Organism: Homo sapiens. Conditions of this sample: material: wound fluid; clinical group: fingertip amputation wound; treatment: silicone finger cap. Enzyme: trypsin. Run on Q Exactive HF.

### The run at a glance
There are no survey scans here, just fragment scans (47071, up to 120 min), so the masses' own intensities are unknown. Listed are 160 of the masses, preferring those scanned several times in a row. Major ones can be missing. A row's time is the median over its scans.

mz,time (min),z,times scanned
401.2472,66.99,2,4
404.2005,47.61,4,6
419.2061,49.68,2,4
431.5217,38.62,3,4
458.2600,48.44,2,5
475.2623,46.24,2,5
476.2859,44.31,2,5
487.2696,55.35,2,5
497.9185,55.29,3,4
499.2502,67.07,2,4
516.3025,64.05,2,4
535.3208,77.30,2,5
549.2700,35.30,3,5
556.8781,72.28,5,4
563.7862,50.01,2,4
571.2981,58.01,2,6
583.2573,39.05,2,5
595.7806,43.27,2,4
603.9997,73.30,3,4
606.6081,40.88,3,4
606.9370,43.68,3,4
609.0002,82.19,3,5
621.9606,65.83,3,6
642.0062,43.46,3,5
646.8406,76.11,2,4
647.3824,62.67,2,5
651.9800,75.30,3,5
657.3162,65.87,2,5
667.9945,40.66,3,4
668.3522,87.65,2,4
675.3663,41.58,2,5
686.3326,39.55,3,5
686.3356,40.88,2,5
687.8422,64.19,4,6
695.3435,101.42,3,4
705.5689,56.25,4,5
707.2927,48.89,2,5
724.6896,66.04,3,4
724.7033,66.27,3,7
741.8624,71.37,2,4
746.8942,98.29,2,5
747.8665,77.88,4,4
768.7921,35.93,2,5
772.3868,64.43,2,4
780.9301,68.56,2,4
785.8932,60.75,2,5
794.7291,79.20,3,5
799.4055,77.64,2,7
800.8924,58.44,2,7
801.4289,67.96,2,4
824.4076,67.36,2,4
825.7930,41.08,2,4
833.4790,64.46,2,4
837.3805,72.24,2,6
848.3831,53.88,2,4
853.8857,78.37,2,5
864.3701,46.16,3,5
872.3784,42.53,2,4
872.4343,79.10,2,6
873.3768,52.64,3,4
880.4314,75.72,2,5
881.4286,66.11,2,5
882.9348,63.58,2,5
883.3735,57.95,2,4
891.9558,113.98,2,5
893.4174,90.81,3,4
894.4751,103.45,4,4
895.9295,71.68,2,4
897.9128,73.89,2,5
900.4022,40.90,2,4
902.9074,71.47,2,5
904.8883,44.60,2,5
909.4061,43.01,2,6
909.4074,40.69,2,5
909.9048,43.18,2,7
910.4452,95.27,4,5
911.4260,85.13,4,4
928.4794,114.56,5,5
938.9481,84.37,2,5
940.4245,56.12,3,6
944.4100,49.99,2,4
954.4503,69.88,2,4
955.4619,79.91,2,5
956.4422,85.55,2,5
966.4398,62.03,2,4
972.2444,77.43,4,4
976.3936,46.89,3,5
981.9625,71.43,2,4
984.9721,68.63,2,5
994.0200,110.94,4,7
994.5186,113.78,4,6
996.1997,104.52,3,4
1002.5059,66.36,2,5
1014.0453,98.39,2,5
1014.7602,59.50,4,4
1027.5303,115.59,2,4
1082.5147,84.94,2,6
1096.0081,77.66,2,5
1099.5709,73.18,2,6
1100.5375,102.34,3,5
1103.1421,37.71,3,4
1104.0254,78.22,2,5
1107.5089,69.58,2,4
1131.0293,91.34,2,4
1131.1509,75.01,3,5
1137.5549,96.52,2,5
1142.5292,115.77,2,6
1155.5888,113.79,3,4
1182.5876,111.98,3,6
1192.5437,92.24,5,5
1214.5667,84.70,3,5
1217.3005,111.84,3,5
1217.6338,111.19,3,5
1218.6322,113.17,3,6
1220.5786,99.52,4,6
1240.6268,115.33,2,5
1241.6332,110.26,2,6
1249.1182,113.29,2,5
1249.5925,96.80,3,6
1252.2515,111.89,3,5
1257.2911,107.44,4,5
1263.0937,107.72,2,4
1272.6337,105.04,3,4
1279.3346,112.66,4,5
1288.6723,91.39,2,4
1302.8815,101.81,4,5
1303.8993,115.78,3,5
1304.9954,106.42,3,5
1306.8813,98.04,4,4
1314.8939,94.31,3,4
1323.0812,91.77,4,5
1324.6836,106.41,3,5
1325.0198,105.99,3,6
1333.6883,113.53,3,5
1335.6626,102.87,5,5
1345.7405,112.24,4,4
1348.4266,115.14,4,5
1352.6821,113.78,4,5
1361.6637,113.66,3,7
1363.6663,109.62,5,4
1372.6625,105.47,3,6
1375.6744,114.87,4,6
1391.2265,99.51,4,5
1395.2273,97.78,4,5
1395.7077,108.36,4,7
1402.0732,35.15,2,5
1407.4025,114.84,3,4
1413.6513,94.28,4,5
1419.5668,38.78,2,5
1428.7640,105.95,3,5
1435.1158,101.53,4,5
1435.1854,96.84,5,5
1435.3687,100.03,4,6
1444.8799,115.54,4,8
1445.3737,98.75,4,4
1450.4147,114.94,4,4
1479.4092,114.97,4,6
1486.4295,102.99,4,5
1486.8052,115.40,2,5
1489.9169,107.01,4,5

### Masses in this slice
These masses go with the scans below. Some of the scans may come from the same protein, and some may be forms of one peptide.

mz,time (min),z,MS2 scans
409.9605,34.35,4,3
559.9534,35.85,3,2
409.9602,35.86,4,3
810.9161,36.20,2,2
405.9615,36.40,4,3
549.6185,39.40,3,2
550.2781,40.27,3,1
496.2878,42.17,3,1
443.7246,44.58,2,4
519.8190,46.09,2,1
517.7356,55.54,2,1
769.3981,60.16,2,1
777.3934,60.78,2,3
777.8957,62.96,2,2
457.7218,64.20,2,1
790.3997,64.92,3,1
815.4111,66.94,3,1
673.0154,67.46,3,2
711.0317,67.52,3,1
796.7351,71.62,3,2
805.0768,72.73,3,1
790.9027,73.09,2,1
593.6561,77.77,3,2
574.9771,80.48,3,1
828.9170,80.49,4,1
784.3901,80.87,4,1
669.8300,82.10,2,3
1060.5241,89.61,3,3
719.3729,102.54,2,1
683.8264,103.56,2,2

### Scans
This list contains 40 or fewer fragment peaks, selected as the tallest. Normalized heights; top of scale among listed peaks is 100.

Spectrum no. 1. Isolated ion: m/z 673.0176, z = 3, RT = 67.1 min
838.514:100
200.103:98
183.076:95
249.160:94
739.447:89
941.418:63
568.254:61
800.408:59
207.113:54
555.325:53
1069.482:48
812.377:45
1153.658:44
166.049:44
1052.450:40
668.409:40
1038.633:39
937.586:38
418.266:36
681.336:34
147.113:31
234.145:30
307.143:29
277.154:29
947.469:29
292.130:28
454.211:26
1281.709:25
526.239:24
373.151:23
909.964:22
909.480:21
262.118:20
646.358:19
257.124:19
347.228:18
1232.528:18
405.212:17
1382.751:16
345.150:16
Hits:
1) AQGGFSSTQDTVVALHALSK (near certain, 99%)
Marked peaks: 147.113 y1, 234.145 y2, 347.228 y3, 418.266 y4, 555.325 y5, 668.409 y6, 739.447 y7, 838.514 y8, 937.586 y9, 1038.633 y10, 1153.658 y11, 1281.709 y12, 1382.751 y13, 909.480 y18^2+, 200.103 b2, 257.124 b3, 183.076 b2-NH3, 262.118 int GGF, 292.130 int GFS

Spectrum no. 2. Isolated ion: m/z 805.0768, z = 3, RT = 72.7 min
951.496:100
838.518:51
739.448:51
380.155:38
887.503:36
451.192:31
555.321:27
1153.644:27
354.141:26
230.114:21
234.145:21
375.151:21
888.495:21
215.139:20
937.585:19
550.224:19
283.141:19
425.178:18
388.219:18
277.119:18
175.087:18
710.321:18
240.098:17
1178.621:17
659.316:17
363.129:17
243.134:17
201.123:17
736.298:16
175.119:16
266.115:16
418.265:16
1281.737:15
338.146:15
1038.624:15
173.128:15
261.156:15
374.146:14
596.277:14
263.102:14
Compared with scan 1, the neutral mass is about 396.18 Da heavier. The peaks in common include scan 1's y4, y5, y7, y8, y9, y10, y11 and y12. Moved by the same mass: scan 1's b2 to 596.277 (b5 here).
Hits:
1) [Delta:H(2)C(2)]-QQNAQGGFSSTQDTVVALHALSK (likely, 75%)
2) anything else (long shot, 25%)
Marked peaks: 234.145 y2, 418.265 y4, 555.321 y5, 739.448 y7, 838.518 y8, 937.585 y9, 1038.624 y10, 1153.644 y11, 1281.737 y12, 283.141 b2, 596.277 b5, 710.321 b7, 201.123 y4-NH3^2+, 266.115 b2-NH3, 380.155 b3-NH3, 451.192 b4-NH3, 230.114 int TQ

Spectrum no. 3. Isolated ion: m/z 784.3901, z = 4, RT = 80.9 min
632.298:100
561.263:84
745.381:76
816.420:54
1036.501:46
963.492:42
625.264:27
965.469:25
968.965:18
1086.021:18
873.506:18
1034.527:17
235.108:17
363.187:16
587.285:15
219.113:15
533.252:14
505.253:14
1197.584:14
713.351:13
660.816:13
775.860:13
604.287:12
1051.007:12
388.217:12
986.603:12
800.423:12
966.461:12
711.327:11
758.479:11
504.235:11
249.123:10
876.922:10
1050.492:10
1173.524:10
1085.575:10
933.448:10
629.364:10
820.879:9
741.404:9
Hits:
1) TAQEGDHGSHVYTK[Carboxymethyl]ALLAYAFALAGNQDK (long shot, 30%)
2) anything else (likely, 70%)
Marked peaks: 504.235 y4, 561.263 y5, 632.298 y6, 745.381 y7, 816.420 y8, 963.492 y9, 1034.527 y10, 1197.584 y11, 820.879 b15^2+, 1051.007 b19^2+, 219.113 int AF, 235.108 int AY

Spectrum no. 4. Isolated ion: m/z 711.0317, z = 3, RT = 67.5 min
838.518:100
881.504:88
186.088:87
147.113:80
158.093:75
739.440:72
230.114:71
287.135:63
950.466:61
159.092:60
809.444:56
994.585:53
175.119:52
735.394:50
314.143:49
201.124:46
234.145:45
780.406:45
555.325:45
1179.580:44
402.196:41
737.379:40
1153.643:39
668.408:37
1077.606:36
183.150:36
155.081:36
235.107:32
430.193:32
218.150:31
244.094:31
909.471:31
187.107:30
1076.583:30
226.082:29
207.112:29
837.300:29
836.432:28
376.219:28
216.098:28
Against scan 1, the neutral mass is about 114.04 Da heavier. The peaks in common include that scan's y1, y2, y5, y6, y7, y8, y11 and y18^2+. Moved by the same mass: that scan's b2 to 314.143 (b3 here).
Hits:
1) NAQGGFSSTQDTVVALHALSK (near certain, 99%)
Marked peaks: 147.113 y1, 234.145 y2, 555.325 y5, 668.408 y6, 739.440 y7, 838.518 y8, 1153.643 y11, 735.394 y14^2+, 909.471 y18^2+, 186.088 b2, 314.143 b3, 201.124 y4-NH3^2+, 158.093 a2

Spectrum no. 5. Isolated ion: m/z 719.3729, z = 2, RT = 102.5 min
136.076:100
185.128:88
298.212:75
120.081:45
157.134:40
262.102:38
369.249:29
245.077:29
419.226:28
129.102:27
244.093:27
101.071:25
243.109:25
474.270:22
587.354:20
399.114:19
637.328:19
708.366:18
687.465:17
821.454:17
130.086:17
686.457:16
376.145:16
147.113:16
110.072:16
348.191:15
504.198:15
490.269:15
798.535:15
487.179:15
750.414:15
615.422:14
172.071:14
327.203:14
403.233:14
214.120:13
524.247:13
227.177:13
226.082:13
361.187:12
Hits:
1) ALLAYAFALAGNQD (near certain, 99%)
Marked peaks: 262.102 y2, 376.145 y3, 185.128 b2, 298.212 b3, 369.249 b4, 750.414 b7, 821.454 b8, 244.093 y2-H2O, 245.077 y2-NH3, 487.179 y5-NH3, 157.134 a2, 172.071 int GN, 227.177 int LL, 243.109 int NQ, 348.191 int LAY, 403.233 int AFAL, 419.226 int LAYA, 101.071 imm Q, 120.081 imm F, 136.076 imm Y

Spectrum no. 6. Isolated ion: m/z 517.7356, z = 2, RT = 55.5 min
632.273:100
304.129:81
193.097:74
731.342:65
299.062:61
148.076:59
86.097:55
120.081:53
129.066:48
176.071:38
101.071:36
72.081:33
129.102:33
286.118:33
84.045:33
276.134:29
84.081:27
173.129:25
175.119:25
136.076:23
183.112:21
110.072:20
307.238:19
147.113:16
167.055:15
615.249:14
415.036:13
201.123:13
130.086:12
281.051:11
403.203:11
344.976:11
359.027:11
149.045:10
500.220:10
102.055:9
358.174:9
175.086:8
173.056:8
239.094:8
Hits:
1) [Formyl]-FQVDNNNR (very likely, 90%)
Marked peaks: 175.119 y1, 731.342 y6, 176.071 b1, 304.129 b2, 632.273 b5, 286.118 b2-H2O, 148.076 a1, 276.134 a2, 72.081 imm V, 84.045 imm Q-NH3, 101.071 imm Q, 120.081 imm F

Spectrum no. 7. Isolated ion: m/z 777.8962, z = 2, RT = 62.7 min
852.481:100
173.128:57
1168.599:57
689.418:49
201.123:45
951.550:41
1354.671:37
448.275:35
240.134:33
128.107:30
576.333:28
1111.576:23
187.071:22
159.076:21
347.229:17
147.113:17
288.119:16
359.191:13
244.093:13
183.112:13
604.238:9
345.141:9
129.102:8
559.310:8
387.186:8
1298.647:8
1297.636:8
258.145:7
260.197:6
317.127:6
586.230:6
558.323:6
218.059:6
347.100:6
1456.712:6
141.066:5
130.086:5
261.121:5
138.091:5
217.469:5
Hits:
1) VTGEGC[Carbamidomethyl]VYLQTSLK (near certain, 99%)
Marked peaks: 147.113 y1, 260.197 y2, 347.229 y3, 448.275 y4, 576.333 y5, 689.418 y6, 852.481 y7, 951.550 y8, 1111.576 y9, 1168.599 y10, 1297.636 y11, 1354.671 y12, 201.123 b2, 258.145 b3, 387.186 b4, 604.238 b6, 129.102 y1-H2O, 130.086 y1-NH3, 558.323 y5-H2O, 559.310 y5-NH3, 183.112 b2-H2O, 240.134 b3-H2O, 586.230 b6-H2O, 173.128 a2, 359.191 a4, 141.066 int TG-H2O, 159.076 int TG, 187.071 int GE, 218.059 int GC[Carbamidomethyl], 244.093 int GEG, 288.119 int TGE, 317.127 int GC[Carbamidomethyl]V, 345.141 int TGEG, 347.100 int EGC[Carbamidomethyl], 1298.647 y11 isotope

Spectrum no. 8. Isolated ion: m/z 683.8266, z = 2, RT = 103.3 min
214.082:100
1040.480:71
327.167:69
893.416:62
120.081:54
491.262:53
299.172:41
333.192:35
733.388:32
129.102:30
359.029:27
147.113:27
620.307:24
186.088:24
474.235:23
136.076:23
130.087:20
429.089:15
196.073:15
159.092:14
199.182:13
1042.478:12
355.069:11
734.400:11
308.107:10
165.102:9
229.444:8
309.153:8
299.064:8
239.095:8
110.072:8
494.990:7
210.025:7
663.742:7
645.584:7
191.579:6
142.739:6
Hits:
1) [Formyl]-NALFC[Carbamidomethyl]LESAWK (very likely, 85%)
2) anything else (long shot, 15%)
Marked peaks: 147.113 y1, 333.192 y2, 491.262 y4, 620.307 y5, 733.388 y6, 893.416 y7, 1040.480 y8, 214.082 b2, 327.167 b3, 474.235 b4, 129.102 y1-H2O, 130.087 y1-NH3, 196.073 b2-H2O, 309.153 b3-H2O, 186.088 a2, 299.172 a3, 308.107 int FC[Carbamidomethyl], 120.081 imm F, 159.092 imm W

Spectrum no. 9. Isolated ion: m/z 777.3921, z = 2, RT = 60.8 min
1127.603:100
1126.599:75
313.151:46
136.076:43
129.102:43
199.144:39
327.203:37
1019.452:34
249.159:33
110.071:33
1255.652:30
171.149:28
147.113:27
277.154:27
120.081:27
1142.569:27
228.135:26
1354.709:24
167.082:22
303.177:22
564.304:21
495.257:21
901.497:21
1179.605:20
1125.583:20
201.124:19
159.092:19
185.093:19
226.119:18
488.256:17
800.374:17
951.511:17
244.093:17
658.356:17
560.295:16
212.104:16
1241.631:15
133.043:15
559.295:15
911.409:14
Hits:
1) [Acetyl]-AAQVTIQSSGTFSSK (long shot, 35%)
2) anything else (likely, 65%)
Marked peaks: 147.113 y1, 800.374 y8, 1142.569 y11, 1241.631 y12, 185.093 b2, 313.151 b3, 129.102 y1-H2O, 911.409 y9-NH3, 167.082 b2-H2O, 495.257 b5-H2O, 120.081 imm F

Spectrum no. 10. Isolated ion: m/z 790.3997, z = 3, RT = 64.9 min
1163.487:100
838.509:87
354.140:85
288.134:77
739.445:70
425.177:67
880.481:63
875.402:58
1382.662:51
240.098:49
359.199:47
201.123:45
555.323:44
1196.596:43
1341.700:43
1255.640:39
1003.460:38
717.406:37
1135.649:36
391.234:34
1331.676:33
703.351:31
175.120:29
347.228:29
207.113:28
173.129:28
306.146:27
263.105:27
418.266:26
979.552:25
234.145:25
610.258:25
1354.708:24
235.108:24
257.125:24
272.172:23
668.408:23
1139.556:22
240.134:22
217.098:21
Hits:
1) QQNAQGGFSSTQD[Dehydrated]TVVALHALSK (long shot, 25%)
2) QQNAQGGFSSTQDT[Dehydrated]VVALHALSK (long shot, 10%)
3) anything else (likely, 65%)
Marked peaks for the first candidate: 234.145 y2, 347.228 y3, 418.266 y4, 555.323 y5, 668.408 y6, 739.445 y7, 838.509 y8, 1135.649 y11, 257.125 b2, 201.123 y4-NH3^2+, 240.098 b2-NH3, 354.140 b3-NH3, 425.177 b4-NH3, 610.258 b6-NH3, 1003.460 b20-NH3^2+, 207.113 int FS-CO, 217.098 int FS-H2O, 235.108 int FS

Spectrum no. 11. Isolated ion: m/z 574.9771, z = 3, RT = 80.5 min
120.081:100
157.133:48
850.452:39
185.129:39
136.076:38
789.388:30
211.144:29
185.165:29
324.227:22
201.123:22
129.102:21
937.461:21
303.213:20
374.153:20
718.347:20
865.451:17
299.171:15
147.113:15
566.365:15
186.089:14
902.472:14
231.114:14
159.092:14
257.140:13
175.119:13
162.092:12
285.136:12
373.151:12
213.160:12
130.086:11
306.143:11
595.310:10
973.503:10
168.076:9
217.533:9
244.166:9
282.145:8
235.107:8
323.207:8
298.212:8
Hits:
1) ALLAYAFALAGN[Deamidated]QDKR (likely, 70%)
2) ALLAYAFALAGNQ[Deamidated]DKR (long shot, 20%)
Marked peaks for the first candidate: 175.119 y1, 303.213 y2, 718.347 y6, 789.388 y7, 902.472 y8, 973.503 y9, 185.129 b2, 298.212 b3, 157.133 a2, 235.107 int AY, 306.143 int AYA, 120.081 imm F, 136.076 imm Y

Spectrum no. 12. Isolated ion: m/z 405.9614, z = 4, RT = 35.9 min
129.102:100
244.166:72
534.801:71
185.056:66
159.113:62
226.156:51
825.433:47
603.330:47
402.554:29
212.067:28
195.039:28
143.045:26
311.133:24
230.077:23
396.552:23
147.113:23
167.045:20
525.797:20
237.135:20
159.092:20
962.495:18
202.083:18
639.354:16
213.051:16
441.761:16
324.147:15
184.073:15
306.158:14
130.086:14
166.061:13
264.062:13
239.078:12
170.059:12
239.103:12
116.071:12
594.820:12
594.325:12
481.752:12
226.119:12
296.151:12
Hits:
1) DNSVHWERPQKPK (near certain, 99%)
Marked peaks: 147.113 y1, 244.166 y2, 441.761 y7^2+, 534.801 y8^2+, 603.330 y9^2+, 402.554 y9^3+, 230.077 b2, 129.102 y1-H2O, 130.086 y1-NH3, 226.156 y2-H2O, 525.797 y8-H2O^2+, 594.325 y9-H2O^2+, 594.820 y9-NH3^2+, 212.067 b2-H2O, 213.051 b2-NH3, 202.083 a2, 159.092 imm W

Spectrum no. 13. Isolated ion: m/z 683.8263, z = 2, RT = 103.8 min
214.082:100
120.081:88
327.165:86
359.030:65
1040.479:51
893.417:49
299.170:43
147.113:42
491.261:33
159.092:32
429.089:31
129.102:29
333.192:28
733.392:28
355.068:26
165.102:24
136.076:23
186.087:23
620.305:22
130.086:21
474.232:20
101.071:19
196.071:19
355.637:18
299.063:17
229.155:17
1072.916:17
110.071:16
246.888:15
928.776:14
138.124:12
Same precursor as scan 8. Recurring here: scan 8's b4, y1, y2, y4, y5, y6, y7 and y8.
Hits:
1) [Formyl]-NALFC[Carbamidomethyl]LESAWK (very likely, 90%)
Marked peaks: 147.113 y1, 333.192 y2, 491.261 y4, 620.305 y5, 733.392 y6, 893.417 y7, 1040.479 y8, 214.082 b2, 327.165 b3, 474.232 b4, 129.102 y1-H2O, 130.086 y1-NH3, 196.071 b2-H2O, 186.087 a2, 299.170 a3, 120.081 imm F, 159.092 imm W

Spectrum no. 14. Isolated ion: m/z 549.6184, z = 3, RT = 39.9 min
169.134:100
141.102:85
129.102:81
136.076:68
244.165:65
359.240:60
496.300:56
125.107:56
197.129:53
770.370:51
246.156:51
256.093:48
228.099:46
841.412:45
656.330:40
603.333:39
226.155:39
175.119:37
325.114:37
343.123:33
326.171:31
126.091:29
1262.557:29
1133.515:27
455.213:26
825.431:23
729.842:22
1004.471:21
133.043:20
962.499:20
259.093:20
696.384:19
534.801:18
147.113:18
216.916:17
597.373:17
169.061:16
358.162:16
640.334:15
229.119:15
Relative to scan 12, this peptide measures about 26.02 Da heavier. Recurring here: that scan's y1, y2, y8^2+ and y9^2+. Moved by the same mass: that scan's b2 to 256.093.
Hits:
1) [Delta:H(2)C(2)]-DNSVHWERPQKPK (very likely, 85%)
2) anything else (long shot, 15%)
Marked peaks: 147.113 y1, 244.165 y2, 597.373 y5, 534.801 y8^2+, 603.333 y9^2+, 696.384 y11^2+, 256.093 b2, 343.123 b3, 129.102 y1-H2O, 226.155 y2-H2O, 325.114 b3-H2O, 228.099 a2

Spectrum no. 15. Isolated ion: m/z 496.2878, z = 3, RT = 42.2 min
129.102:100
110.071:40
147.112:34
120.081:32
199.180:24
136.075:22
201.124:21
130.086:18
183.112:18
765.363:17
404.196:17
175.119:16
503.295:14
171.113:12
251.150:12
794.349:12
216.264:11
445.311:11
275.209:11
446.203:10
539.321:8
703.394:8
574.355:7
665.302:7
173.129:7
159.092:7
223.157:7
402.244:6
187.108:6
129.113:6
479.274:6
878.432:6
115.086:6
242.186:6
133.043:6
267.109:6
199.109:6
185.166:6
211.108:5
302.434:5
Hits:
1) EVLKSLNEEAVKK (very likely, 90%)
Marked peaks: 147.112 y1, 275.209 y2, 445.311 y4, 223.157 y4^2+, 574.355 y5, 703.394 y6, 129.102 y1-H2O, 130.086 y1-NH3, 211.108 b2-H2O, 539.321 b5-H2O, 201.124 a2

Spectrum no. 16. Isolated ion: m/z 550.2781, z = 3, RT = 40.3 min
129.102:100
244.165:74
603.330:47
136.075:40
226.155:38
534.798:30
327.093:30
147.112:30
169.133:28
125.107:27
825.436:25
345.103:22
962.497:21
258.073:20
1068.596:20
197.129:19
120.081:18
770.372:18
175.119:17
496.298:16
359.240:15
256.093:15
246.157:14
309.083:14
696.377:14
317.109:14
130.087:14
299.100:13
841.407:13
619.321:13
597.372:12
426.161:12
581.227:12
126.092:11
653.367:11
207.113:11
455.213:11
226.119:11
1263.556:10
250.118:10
Compared with scan 12, the neutral mass is about 28.00 Da heavier. Shared peaks include scan 12's y1, y2, y8^2+ and y9^2+. Shifted by that mass: that scan's b2 to 258.073.
Hits:
1) [Formyl]-DNSVHWERPQKPK (very likely, 90%)
Marked peaks: 147.112 y1, 244.165 y2, 597.372 y5, 1068.596 y8, 534.798 y8^2+, 603.330 y9^2+, 696.377 y11^2+, 258.073 b2, 345.103 b3, 581.227 b5, 129.102 y1-H2O, 130.087 y1-NH3, 226.155 y2-H2O, 327.093 b3-H2O, 426.161 b4-H2O, 317.109 a3

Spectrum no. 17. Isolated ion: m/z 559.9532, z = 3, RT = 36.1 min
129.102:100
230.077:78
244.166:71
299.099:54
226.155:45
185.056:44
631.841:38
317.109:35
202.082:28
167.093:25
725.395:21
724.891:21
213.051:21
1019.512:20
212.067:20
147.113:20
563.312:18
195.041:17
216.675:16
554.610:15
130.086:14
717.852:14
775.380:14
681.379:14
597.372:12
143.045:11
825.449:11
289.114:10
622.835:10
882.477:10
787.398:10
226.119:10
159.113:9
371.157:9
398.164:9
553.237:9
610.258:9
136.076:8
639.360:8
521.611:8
Hits:
1) DNSVHWE[Carbamidomethyl]RPQKPK (toss-up, 50%)
2) DNSVHWERPQK[Carbamidomethyl]PK (long shot, 15%)
3) DNSVH[Carbamidomethyl]WERPQKPK (long shot, 10%)
4) anything else (long shot, 25%)
Marked peaks for the first candidate: 147.113 y1, 244.166 y2, 597.372 y5, 563.312 y8^2+, 631.841 y9^2+, 681.379 y10^2+, 724.891 y11^2+, 521.611 y12^3+, 230.077 b2, 317.109 b3, 553.237 b5, 717.852 b11^2+, 129.102 y1-H2O, 130.086 y1-NH3, 226.155 y2-H2O, 622.835 y9-H2O^2+, 212.067 b2-H2O, 213.051 b2-NH3, 299.099 b3-H2O, 398.164 b4-H2O, 202.082 a2, 289.114 a3, 226.119 int PQ, 725.395 y11^2+ isotope

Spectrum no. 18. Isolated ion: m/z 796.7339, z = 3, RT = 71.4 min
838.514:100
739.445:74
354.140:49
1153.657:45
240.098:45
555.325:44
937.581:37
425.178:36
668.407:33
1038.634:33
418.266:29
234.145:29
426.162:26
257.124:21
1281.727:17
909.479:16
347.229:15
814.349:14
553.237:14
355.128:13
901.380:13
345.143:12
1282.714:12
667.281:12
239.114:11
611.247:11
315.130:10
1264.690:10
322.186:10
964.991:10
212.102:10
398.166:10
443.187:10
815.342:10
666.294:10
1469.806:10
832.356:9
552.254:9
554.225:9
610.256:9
Relative to scan 4, the neutral mass is about 257.11 Da heavier. Shared peaks include that scan's y2, y5, y6, y7, y8, y11 and y18^2+. Moved by the same mass: scan 4's b2 to 443.187 (b4 here).
Hits:
1) QQN[Deamidated]AQGGFSSTQDTVVALHALSK (near certain, 98%)
Marked peaks: 234.145 y2, 347.229 y3, 418.266 y4, 555.325 y5, 668.407 y6, 739.445 y7, 838.514 y8, 937.581 y9, 1038.634 y10, 1153.657 y11, 1281.727 y12, 1469.806 y14, 909.479 y18^2+, 257.124 b2, 443.187 b4, 832.356 b8, 1264.690 y12-NH3, 964.991 y19-NH3^2+, 239.114 b2-H2O, 240.098 b2-NH3, 354.140 b3-H2O, 355.128 b3-NH3, 425.178 b4-H2O, 426.162 b4-NH3, 553.237 b5-H2O, 554.225 b5-NH3, 610.256 b6-H2O, 611.247 b6-NH3, 667.281 b7-H2O, 814.349 b8-H2O, 901.380 b9-H2O, 315.130 int QN[Deamidated]A, 322.186 int ALH, 345.143 int TQD

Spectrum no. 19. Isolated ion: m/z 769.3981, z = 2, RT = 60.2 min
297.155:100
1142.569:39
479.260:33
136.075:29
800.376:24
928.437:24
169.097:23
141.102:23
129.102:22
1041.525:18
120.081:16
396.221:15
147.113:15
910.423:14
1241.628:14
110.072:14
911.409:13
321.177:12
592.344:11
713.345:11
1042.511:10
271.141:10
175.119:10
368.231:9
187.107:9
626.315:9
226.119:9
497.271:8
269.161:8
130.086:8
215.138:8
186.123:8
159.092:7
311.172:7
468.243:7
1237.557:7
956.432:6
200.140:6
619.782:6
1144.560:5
Hits:
1) [Delta:H(2)C(2)]-AAQVTIQSSGTFSSK (very likely, 90%)
Marked peaks: 147.113 y1, 321.177 y3, 468.243 y4, 626.315 y6, 713.345 y7, 800.376 y8, 928.437 y9, 1041.525 y10, 1142.569 y11, 1241.628 y12, 169.097 b2, 297.155 b3, 396.221 b4, 497.271 b5, 129.102 y1-H2O, 130.086 y1-NH3, 910.423 y9-H2O, 911.409 y9-NH3, 479.260 b5-H2O, 592.344 b6-H2O, 141.102 a2, 269.161 a3, 368.231 a4, 215.138 int TI, 120.081 imm F

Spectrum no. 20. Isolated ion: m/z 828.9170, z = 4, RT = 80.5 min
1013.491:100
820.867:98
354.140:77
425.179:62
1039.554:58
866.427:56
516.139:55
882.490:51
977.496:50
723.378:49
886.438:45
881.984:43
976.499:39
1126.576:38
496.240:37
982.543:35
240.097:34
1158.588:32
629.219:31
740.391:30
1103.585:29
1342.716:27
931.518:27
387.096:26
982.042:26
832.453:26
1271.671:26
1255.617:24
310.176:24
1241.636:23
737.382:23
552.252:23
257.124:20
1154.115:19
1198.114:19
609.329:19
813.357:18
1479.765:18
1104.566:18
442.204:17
Hits:
1) QQNAQGGFSSTQDTVVALHALSK[Carboxymethyl]YGAATFTR (long shot, 35%)
2) anything else (likely, 65%)
Marked peaks: 723.378 y7, 886.438 y8, 882.490 y16^2+, 982.543 y18^2+, 1198.114 y22^2+, 1241.636 y23^2+, 257.124 b2, 442.204 b4, 1255.617 y11-NH3, 240.097 b2-NH3, 354.140 b3-NH3, 425.179 b4-NH3, 552.252 b5-H2O, 813.357 b8-H2O

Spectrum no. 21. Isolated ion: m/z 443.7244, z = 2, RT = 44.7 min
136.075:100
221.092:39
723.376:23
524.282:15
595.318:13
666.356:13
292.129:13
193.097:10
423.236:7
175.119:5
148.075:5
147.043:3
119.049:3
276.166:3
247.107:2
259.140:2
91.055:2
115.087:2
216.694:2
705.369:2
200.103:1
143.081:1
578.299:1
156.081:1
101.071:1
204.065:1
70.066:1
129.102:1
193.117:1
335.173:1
Hits:
1) YGAATFTR (near certain, 99%)
Marked peaks: 175.119 y1, 276.166 y2, 423.236 y3, 524.282 y4, 595.318 y5, 666.356 y6, 723.376 y7, 221.092 b2, 292.129 b3, 259.140 y2-NH3, 705.369 y7-H2O, 193.097 a2, 115.087 int AA-CO, 143.081 int AA, 200.103 int GAA, 136.075 imm Y

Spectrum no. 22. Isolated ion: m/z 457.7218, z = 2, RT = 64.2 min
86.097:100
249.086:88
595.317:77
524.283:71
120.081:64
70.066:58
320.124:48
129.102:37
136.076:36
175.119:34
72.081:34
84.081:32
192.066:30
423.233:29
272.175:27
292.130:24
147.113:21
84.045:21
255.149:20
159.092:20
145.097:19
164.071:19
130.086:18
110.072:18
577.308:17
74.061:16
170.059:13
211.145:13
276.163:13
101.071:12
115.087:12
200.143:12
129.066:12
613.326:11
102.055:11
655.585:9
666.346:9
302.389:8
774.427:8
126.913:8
Against scan 21, this peptide measures about 27.99 Da heavier. The peaks in common include scan 21's y1, y2, y3, y4, y5 and y6. Shifted by that mass: that scan's b2 to 249.086, b3 to 320.124.
Hits:
1) [Formyl]-YGAATFTR (very likely, 90%)
Marked peaks: 175.119 y1, 276.163 y2, 423.233 y3, 524.283 y4, 595.317 y5, 666.346 y6, 192.066 b1, 249.086 b2, 320.124 b3, 577.308 y5-H2O, 164.071 a1, 292.130 a3, 101.071 int GA-CO, 129.066 int GA, 74.061 imm T, 120.081 imm F, 136.076 imm Y

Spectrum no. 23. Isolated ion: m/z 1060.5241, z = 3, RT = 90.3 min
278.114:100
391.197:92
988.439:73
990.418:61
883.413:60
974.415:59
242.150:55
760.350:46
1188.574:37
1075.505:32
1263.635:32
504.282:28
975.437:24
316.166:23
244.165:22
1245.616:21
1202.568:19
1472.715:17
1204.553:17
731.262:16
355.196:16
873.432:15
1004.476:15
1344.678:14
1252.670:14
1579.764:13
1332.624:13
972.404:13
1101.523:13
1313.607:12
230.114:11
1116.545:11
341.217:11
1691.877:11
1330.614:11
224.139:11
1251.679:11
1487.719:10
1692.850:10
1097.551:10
Hits:
1) YNILPEKEEFPFALGVQTLP[Oxidation]QTC[Carbamidomethyl]DEPK (long shot, 35%)
2) anything else (likely, 65%)
Marked peaks: 244.165 y2, 990.418 y8, 1204.553 y10, 1332.624 y11, 278.114 b2, 391.197 b3, 504.282 b4, 1116.545 b9, 1263.635 b10, 1691.877 b14, 355.196 y3-H2O, 972.404 y8-H2O, 1245.616 b10-H2O, 230.114 int QT, 242.150 int ALG, 316.166 int PFA, 341.217 int NIL, 760.350 int PEKEEF

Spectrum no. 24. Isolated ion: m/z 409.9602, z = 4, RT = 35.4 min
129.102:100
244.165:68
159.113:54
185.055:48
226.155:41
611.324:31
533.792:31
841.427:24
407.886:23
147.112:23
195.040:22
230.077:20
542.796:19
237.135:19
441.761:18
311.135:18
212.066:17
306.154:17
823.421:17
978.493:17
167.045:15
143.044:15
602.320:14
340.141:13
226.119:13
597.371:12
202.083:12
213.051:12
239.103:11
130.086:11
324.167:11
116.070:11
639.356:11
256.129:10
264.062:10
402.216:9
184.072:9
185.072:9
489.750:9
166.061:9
Against scan 12, this peptide measures about 16.00 Da heavier. Recurring here: scan 12's b2, y1, y2 and y7^2+. Shifted by that mass, divided by the ion's charge: that scan's y8^2+ to 542.796, y9^2+ to 611.324, y9^3+ to 407.886.
Hits:
1) DNSVHW[Oxidation]ERPQKPK (very likely, 90%)
Marked peaks: 147.112 y1, 244.165 y2, 597.371 y5, 441.761 y7^2+, 542.796 y8^2+, 611.324 y9^2+, 407.886 y9^3+, 230.077 b2, 129.102 y1-H2O, 130.086 y1-NH3, 226.155 y2-H2O, 533.792 y8-H2O^2+, 602.320 y9-H2O^2+, 212.066 b2-H2O, 213.051 b2-NH3, 202.083 a2, 306.154 int SVH-H2O, 324.167 int SVH

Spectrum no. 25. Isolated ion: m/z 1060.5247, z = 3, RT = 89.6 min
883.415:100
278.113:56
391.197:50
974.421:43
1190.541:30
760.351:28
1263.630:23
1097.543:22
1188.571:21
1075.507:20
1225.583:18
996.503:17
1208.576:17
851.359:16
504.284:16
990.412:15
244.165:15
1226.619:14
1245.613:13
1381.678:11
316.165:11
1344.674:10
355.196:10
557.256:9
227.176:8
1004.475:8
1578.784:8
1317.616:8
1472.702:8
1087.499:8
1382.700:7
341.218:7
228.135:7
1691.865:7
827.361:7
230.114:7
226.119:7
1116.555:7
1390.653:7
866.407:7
Hits:
1) YNILPEKEEFP[Oxidation]FALGVQTLPQTC[Carbamidomethyl]DEPK (long shot, 25%)
2) anything else (likely, 75%)
Marked peaks: 244.165 y2, 974.421 y8, 1087.499 y9, 1188.571 y10, 1472.702 y13, 1225.583 y21^2+, 278.113 b2, 391.197 b3, 504.284 b4, 1116.555 b9, 1263.630 b10, 996.503 b17^2+, 355.196 y3-H2O, 1245.613 b10-H2O, 226.119 int PQ, 227.176 int IL, 228.135 int NI, 230.114 int QT, 341.218 int NIL, 760.351 int PEKEEF

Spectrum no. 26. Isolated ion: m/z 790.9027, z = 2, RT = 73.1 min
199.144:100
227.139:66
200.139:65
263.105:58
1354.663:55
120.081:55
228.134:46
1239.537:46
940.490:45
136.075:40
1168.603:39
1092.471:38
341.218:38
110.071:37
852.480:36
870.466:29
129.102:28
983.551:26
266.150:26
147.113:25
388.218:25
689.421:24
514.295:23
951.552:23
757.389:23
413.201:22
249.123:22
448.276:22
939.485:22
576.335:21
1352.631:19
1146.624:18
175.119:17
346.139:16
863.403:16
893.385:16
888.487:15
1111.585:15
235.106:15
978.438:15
Against scan 7, the neutral mass is about 26.01 Da heavier. The peaks in common include scan 7's y4, y5, y6, y7, y8, y9, y10 and y12. Shifted by that mass: scan 7's b2 to 227.139, b4 to 413.201.
Hits:
1) [Delta:H(2)C(2)]-VTGEGC[Carbamidomethyl]VYLQTSLK (likely, 80%)
2) anything else (long shot, 20%)
Marked peaks: 147.113 y1, 448.276 y4, 576.335 y5, 689.421 y6, 852.480 y7, 951.552 y8, 1111.585 y9, 1168.603 y10, 1354.663 y12, 227.139 b2, 413.201 b4, 129.102 y1-H2O, 266.150 b3-H2O, 199.144 a2, 136.075 imm Y

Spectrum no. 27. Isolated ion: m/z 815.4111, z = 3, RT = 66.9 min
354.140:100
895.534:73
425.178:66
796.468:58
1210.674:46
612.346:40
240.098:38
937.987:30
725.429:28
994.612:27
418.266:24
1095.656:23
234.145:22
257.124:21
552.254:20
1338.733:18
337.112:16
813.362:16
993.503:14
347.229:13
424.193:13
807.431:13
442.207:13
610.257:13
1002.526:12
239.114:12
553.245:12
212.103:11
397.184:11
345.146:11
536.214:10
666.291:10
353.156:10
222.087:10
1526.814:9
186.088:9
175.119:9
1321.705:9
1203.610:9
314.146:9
Against scan 18, this peptide measures about 56.03 Da heavier. Shared peaks include that scan's b2, y2, y3 and y4.
Hits:
1) QQNAQGGFSSTQDTVVALH[Carbamidomethyl]ALSK (very likely, 90%)
Marked peaks: 234.145 y2, 347.229 y3, 418.266 y4, 612.346 y5, 725.429 y6, 796.468 y7, 895.534 y8, 994.612 y9, 1095.656 y10, 1210.674 y11, 1338.733 y12, 1526.814 y14, 807.431 y15^2+, 937.987 y18^2+, 257.124 b2, 442.207 b4, 1321.705 y12-NH3, 993.503 y19-NH3^2+, 239.114 b2-H2O, 240.098 b2-NH3, 353.156 b3-H2O, 354.140 b3-NH3, 424.193 b4-H2O, 425.178 b4-NH3, 552.254 b5-H2O, 553.245 b5-NH3, 610.257 b6-NH3, 666.291 b7-H2O, 813.362 b8-H2O, 186.088 int NA, 314.146 int QNA

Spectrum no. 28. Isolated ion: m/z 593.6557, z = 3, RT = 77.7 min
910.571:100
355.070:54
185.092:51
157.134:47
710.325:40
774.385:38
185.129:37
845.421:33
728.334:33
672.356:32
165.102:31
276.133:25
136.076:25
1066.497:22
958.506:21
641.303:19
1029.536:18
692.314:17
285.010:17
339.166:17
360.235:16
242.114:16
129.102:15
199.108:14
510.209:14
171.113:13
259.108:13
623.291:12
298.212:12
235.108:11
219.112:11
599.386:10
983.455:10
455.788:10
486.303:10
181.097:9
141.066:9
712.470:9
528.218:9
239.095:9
Hits:
1) ALLAYAFALAGNQDK[Carbamidomethyl]R (toss-up, 40%)
2) anything else (toss-up, 60%)
Marked peaks: 360.235 y2, 774.385 y6, 845.421 y7, 958.506 y8, 1029.536 y9, 185.129 b2, 298.212 b3, 157.134 a2, 136.076 imm Y

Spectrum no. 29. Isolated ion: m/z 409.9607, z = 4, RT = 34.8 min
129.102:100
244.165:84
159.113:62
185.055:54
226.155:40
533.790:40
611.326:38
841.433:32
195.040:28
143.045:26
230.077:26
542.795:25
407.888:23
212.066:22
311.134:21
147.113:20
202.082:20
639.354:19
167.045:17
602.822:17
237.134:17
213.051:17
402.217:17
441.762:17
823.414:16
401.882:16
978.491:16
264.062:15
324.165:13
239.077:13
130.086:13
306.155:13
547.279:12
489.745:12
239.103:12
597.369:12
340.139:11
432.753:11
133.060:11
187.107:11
Same precursor as scan 24. Recurring here: that scan's b2, y1, y2, y5, y7^2+, y8^2+, y9^2+ and y9^3+.
Hits:
1) DNSVHW[Oxidation]ERPQKPK (very likely, 85%)
2) anything else (long shot, 15%)
Marked peaks: 147.113 y1, 244.165 y2, 597.369 y5, 441.762 y7^2+, 542.795 y8^2+, 611.326 y9^2+, 407.888 y9^3+, 230.077 b2, 129.102 y1-H2O, 130.086 y1-NH3, 226.155 y2-H2O, 432.753 y7-H2O^2+, 533.790 y8-H2O^2+, 212.066 b2-H2O, 213.051 b2-NH3, 202.082 a2, 306.155 int SVH-H2O, 324.165 int SVH

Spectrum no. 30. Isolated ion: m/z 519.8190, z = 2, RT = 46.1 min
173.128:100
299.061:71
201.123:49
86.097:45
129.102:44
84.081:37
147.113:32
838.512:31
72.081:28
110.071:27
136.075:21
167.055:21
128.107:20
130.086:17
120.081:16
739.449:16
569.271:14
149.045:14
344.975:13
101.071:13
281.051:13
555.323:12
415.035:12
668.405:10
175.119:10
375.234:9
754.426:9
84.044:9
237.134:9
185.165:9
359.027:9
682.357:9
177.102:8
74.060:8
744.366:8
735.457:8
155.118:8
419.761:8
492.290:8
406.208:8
Against scan 1, the neutral mass is about 978.41 Da lighter. Shared peaks include that scan's y1, y5, y6, y7 and y8.
Hits:
1) TVVALHALSK (near certain, 99%)
Marked peaks: 147.113 y1, 555.323 y5, 668.405 y6, 739.449 y7, 838.512 y8, 419.761 y8^2+, 201.123 b2, 129.102 y1-H2O, 130.086 y1-NH3, 74.060 a1, 173.128 a2, 72.081 imm V, 84.081 imm K-NH3, 86.097 imm L/I, 110.071 imm H

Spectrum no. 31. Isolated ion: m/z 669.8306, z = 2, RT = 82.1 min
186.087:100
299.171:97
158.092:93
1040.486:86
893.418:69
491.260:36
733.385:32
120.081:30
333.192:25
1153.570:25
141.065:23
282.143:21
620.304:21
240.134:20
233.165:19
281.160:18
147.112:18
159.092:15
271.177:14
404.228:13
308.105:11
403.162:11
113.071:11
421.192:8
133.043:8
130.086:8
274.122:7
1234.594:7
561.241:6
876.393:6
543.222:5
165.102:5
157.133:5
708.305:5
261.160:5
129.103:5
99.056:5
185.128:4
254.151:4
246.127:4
Compared with scan 13, the neutral mass is about 27.99 Da lighter. Shared peaks include scan 13's y1, y2, y4, y5, y6, y7 and y8. Moved by the same mass: that scan's b2 to 186.087, b3 to 299.171.
Hits:
1) NALFC[Carbamidomethyl]LESAWK (near certain, 99%)
Marked peaks: 147.112 y1, 333.192 y2, 404.228 y3, 491.260 y4, 620.304 y5, 733.385 y6, 893.418 y7, 1040.486 y8, 1153.570 y9, 186.087 b2, 299.171 b3, 129.103 y1-H2O, 130.086 y1-NH3, 876.393 y7-NH3, 281.160 b3-H2O, 282.143 b3-NH3, 158.092 a2, 271.177 a3, 157.133 int AL-CO, 185.128 int AL, 233.165 int LF-CO, 246.127 int C[Carbamidomethyl]L-CO, 261.160 int LF, 274.122 int C[Carbamidomethyl]L, 308.105 int FC[Carbamidomethyl], 403.162 int C[Carbamidomethyl]LE, 421.192 int LFC[Carbamidomethyl], 120.081 imm F, 133.043 imm C(cam), 159.092 imm W

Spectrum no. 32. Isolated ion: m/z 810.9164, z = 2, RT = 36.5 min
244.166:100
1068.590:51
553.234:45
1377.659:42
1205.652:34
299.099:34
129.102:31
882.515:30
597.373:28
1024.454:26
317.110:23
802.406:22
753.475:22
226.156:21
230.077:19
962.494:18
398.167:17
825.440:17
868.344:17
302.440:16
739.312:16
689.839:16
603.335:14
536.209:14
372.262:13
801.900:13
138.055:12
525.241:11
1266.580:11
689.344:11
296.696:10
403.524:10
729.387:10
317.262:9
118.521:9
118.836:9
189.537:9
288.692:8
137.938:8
Same neutral mass as scan 12, at another charge. Recurring here: scan 12's b2, y2 and y9^2+.
Hits:
1) DNSVHWERPQKPK (near certain, 99%)
Marked peaks: 244.166 y2, 372.262 y3, 597.373 y5, 753.475 y6, 882.515 y7, 1068.590 y8, 1205.652 y9, 603.335 y9^2+, 230.077 b2, 317.110 b3, 553.234 b5, 739.312 b6, 868.344 b7, 1024.454 b8, 1377.659 b11, 689.344 b11^2+, 129.102 y1-H2O, 226.156 y2-H2O, 299.099 b3-H2O, 398.167 b4-H2O, 536.209 b5-NH3, 525.241 a5, 801.900 precursor-H2O^2+, 802.406 precursor-NH3^2+

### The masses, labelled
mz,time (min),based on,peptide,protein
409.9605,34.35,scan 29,DNSVHW[Oxidation]ERPQKPK,A2M
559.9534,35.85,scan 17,DNSVHWE[Carbamidomethyl]RPQKPK (only a guess),"A2M, if the peptide is right"
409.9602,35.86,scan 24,DNSVHW[Oxidation]ERPQKPK,A2M
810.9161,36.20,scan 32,DNSVHWERPQKPK,A2M
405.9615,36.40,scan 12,DNSVHWERPQKPK,A2M
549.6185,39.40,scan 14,[Delta:H(2)C(2)]-DNSVHWERPQKPK,A2M
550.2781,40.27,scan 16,[Formyl]-DNSVHWERPQKPK,A2M
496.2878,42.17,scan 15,EVLKSLNEEAVKK,A2M
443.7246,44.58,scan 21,YGAATFTR,A2M (or a close relative)
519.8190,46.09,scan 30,TVVALHALSK,A2M
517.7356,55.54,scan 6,[Formyl]-FQVDNNNR,A2M
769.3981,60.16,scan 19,[Delta:H(2)C(2)]-AAQVTIQSSGTFSSK,A2M
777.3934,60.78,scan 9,[Acetyl]-AAQVTIQSSGTFSSK (only a guess),"A2M, if the peptide is right"
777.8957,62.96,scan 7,VTGEGC[Carbamidomethyl]VYLQTSLK,A2M
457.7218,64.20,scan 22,[Formyl]-YGAATFTR,A2M (or a close relative)
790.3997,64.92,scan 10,QQNAQGGFSSTQD[Dehydrated]TVVALHALSK (only a guess),"A2M, if the peptide is right"
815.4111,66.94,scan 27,QQNAQGGFSSTQDTVVALH[Carbamidomethyl]ALSK,A2M
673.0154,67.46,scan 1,AQGGFSSTQDTVVALHALSK,A2M
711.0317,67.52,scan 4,NAQGGFSSTQDTVVALHALSK,A2M
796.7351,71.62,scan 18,QQN[Deamidated]AQGGFSSTQDTVVALHALSK,A2M
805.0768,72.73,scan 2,[Delta:H(2)C(2)]-QQNAQGGFSSTQDTVVALHALSK (uncertain),"A2M, if the peptide is right"
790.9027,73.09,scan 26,[Delta:H(2)C(2)]-VTGEGC[Carbamidomethyl]VYLQTSLK (uncertain),"A2M, if the peptide is right"
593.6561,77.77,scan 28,ALLAYAFALAGNQDK[Carbamidomethyl]R (only a guess),"A2M, if the peptide is right"
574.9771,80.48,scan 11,ALLAYAFALAGN[Deamidated]QDKR (site uncertain),A2M
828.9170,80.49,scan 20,QQNAQGGFSSTQDTVVALHALSK[Carboxymethyl]YGAATFTR (only a guess),"A2M, if the peptide is right"
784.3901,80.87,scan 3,TAQEGDHGSHVYTK[Carboxymethyl]ALLAYAFALAGNQDK (only a guess),"A2M, if the peptide is right"
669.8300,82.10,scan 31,NALFC[Carbamidomethyl]LESAWK,A2M
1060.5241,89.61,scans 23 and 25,YNILPEKEEFPFALGVQTLP[Oxidation]QTC[Carbamidomethyl]DEPK (only a guess),"A2M, if the peptide is right"
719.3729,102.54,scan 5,ALLAYAFALAGNQD,A2M
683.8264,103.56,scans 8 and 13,[Formyl]-NALFC[Carbamidomethyl]LESAWK,A2M

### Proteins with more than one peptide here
- Scans 1, 4, 5, 6, 7, 8, 11, 12, 13, 14, 15, 16, 18, 19, 21, 22, 24, 27, 29, 30, 31 and 32: 13 peptides of Alpha-2-macroglobulin (A2M, P01023). These scans cover residues 1123-1133, 1148-1163, 1165-1190, 1241-1271, 1275-1297 and 1316-1329 of its 1474 residues. 1 of the peptides could also come from a close relative. Scans 2, 3, 9, 10, 17, 20, 23, 25, 26 and 28 may belong here too.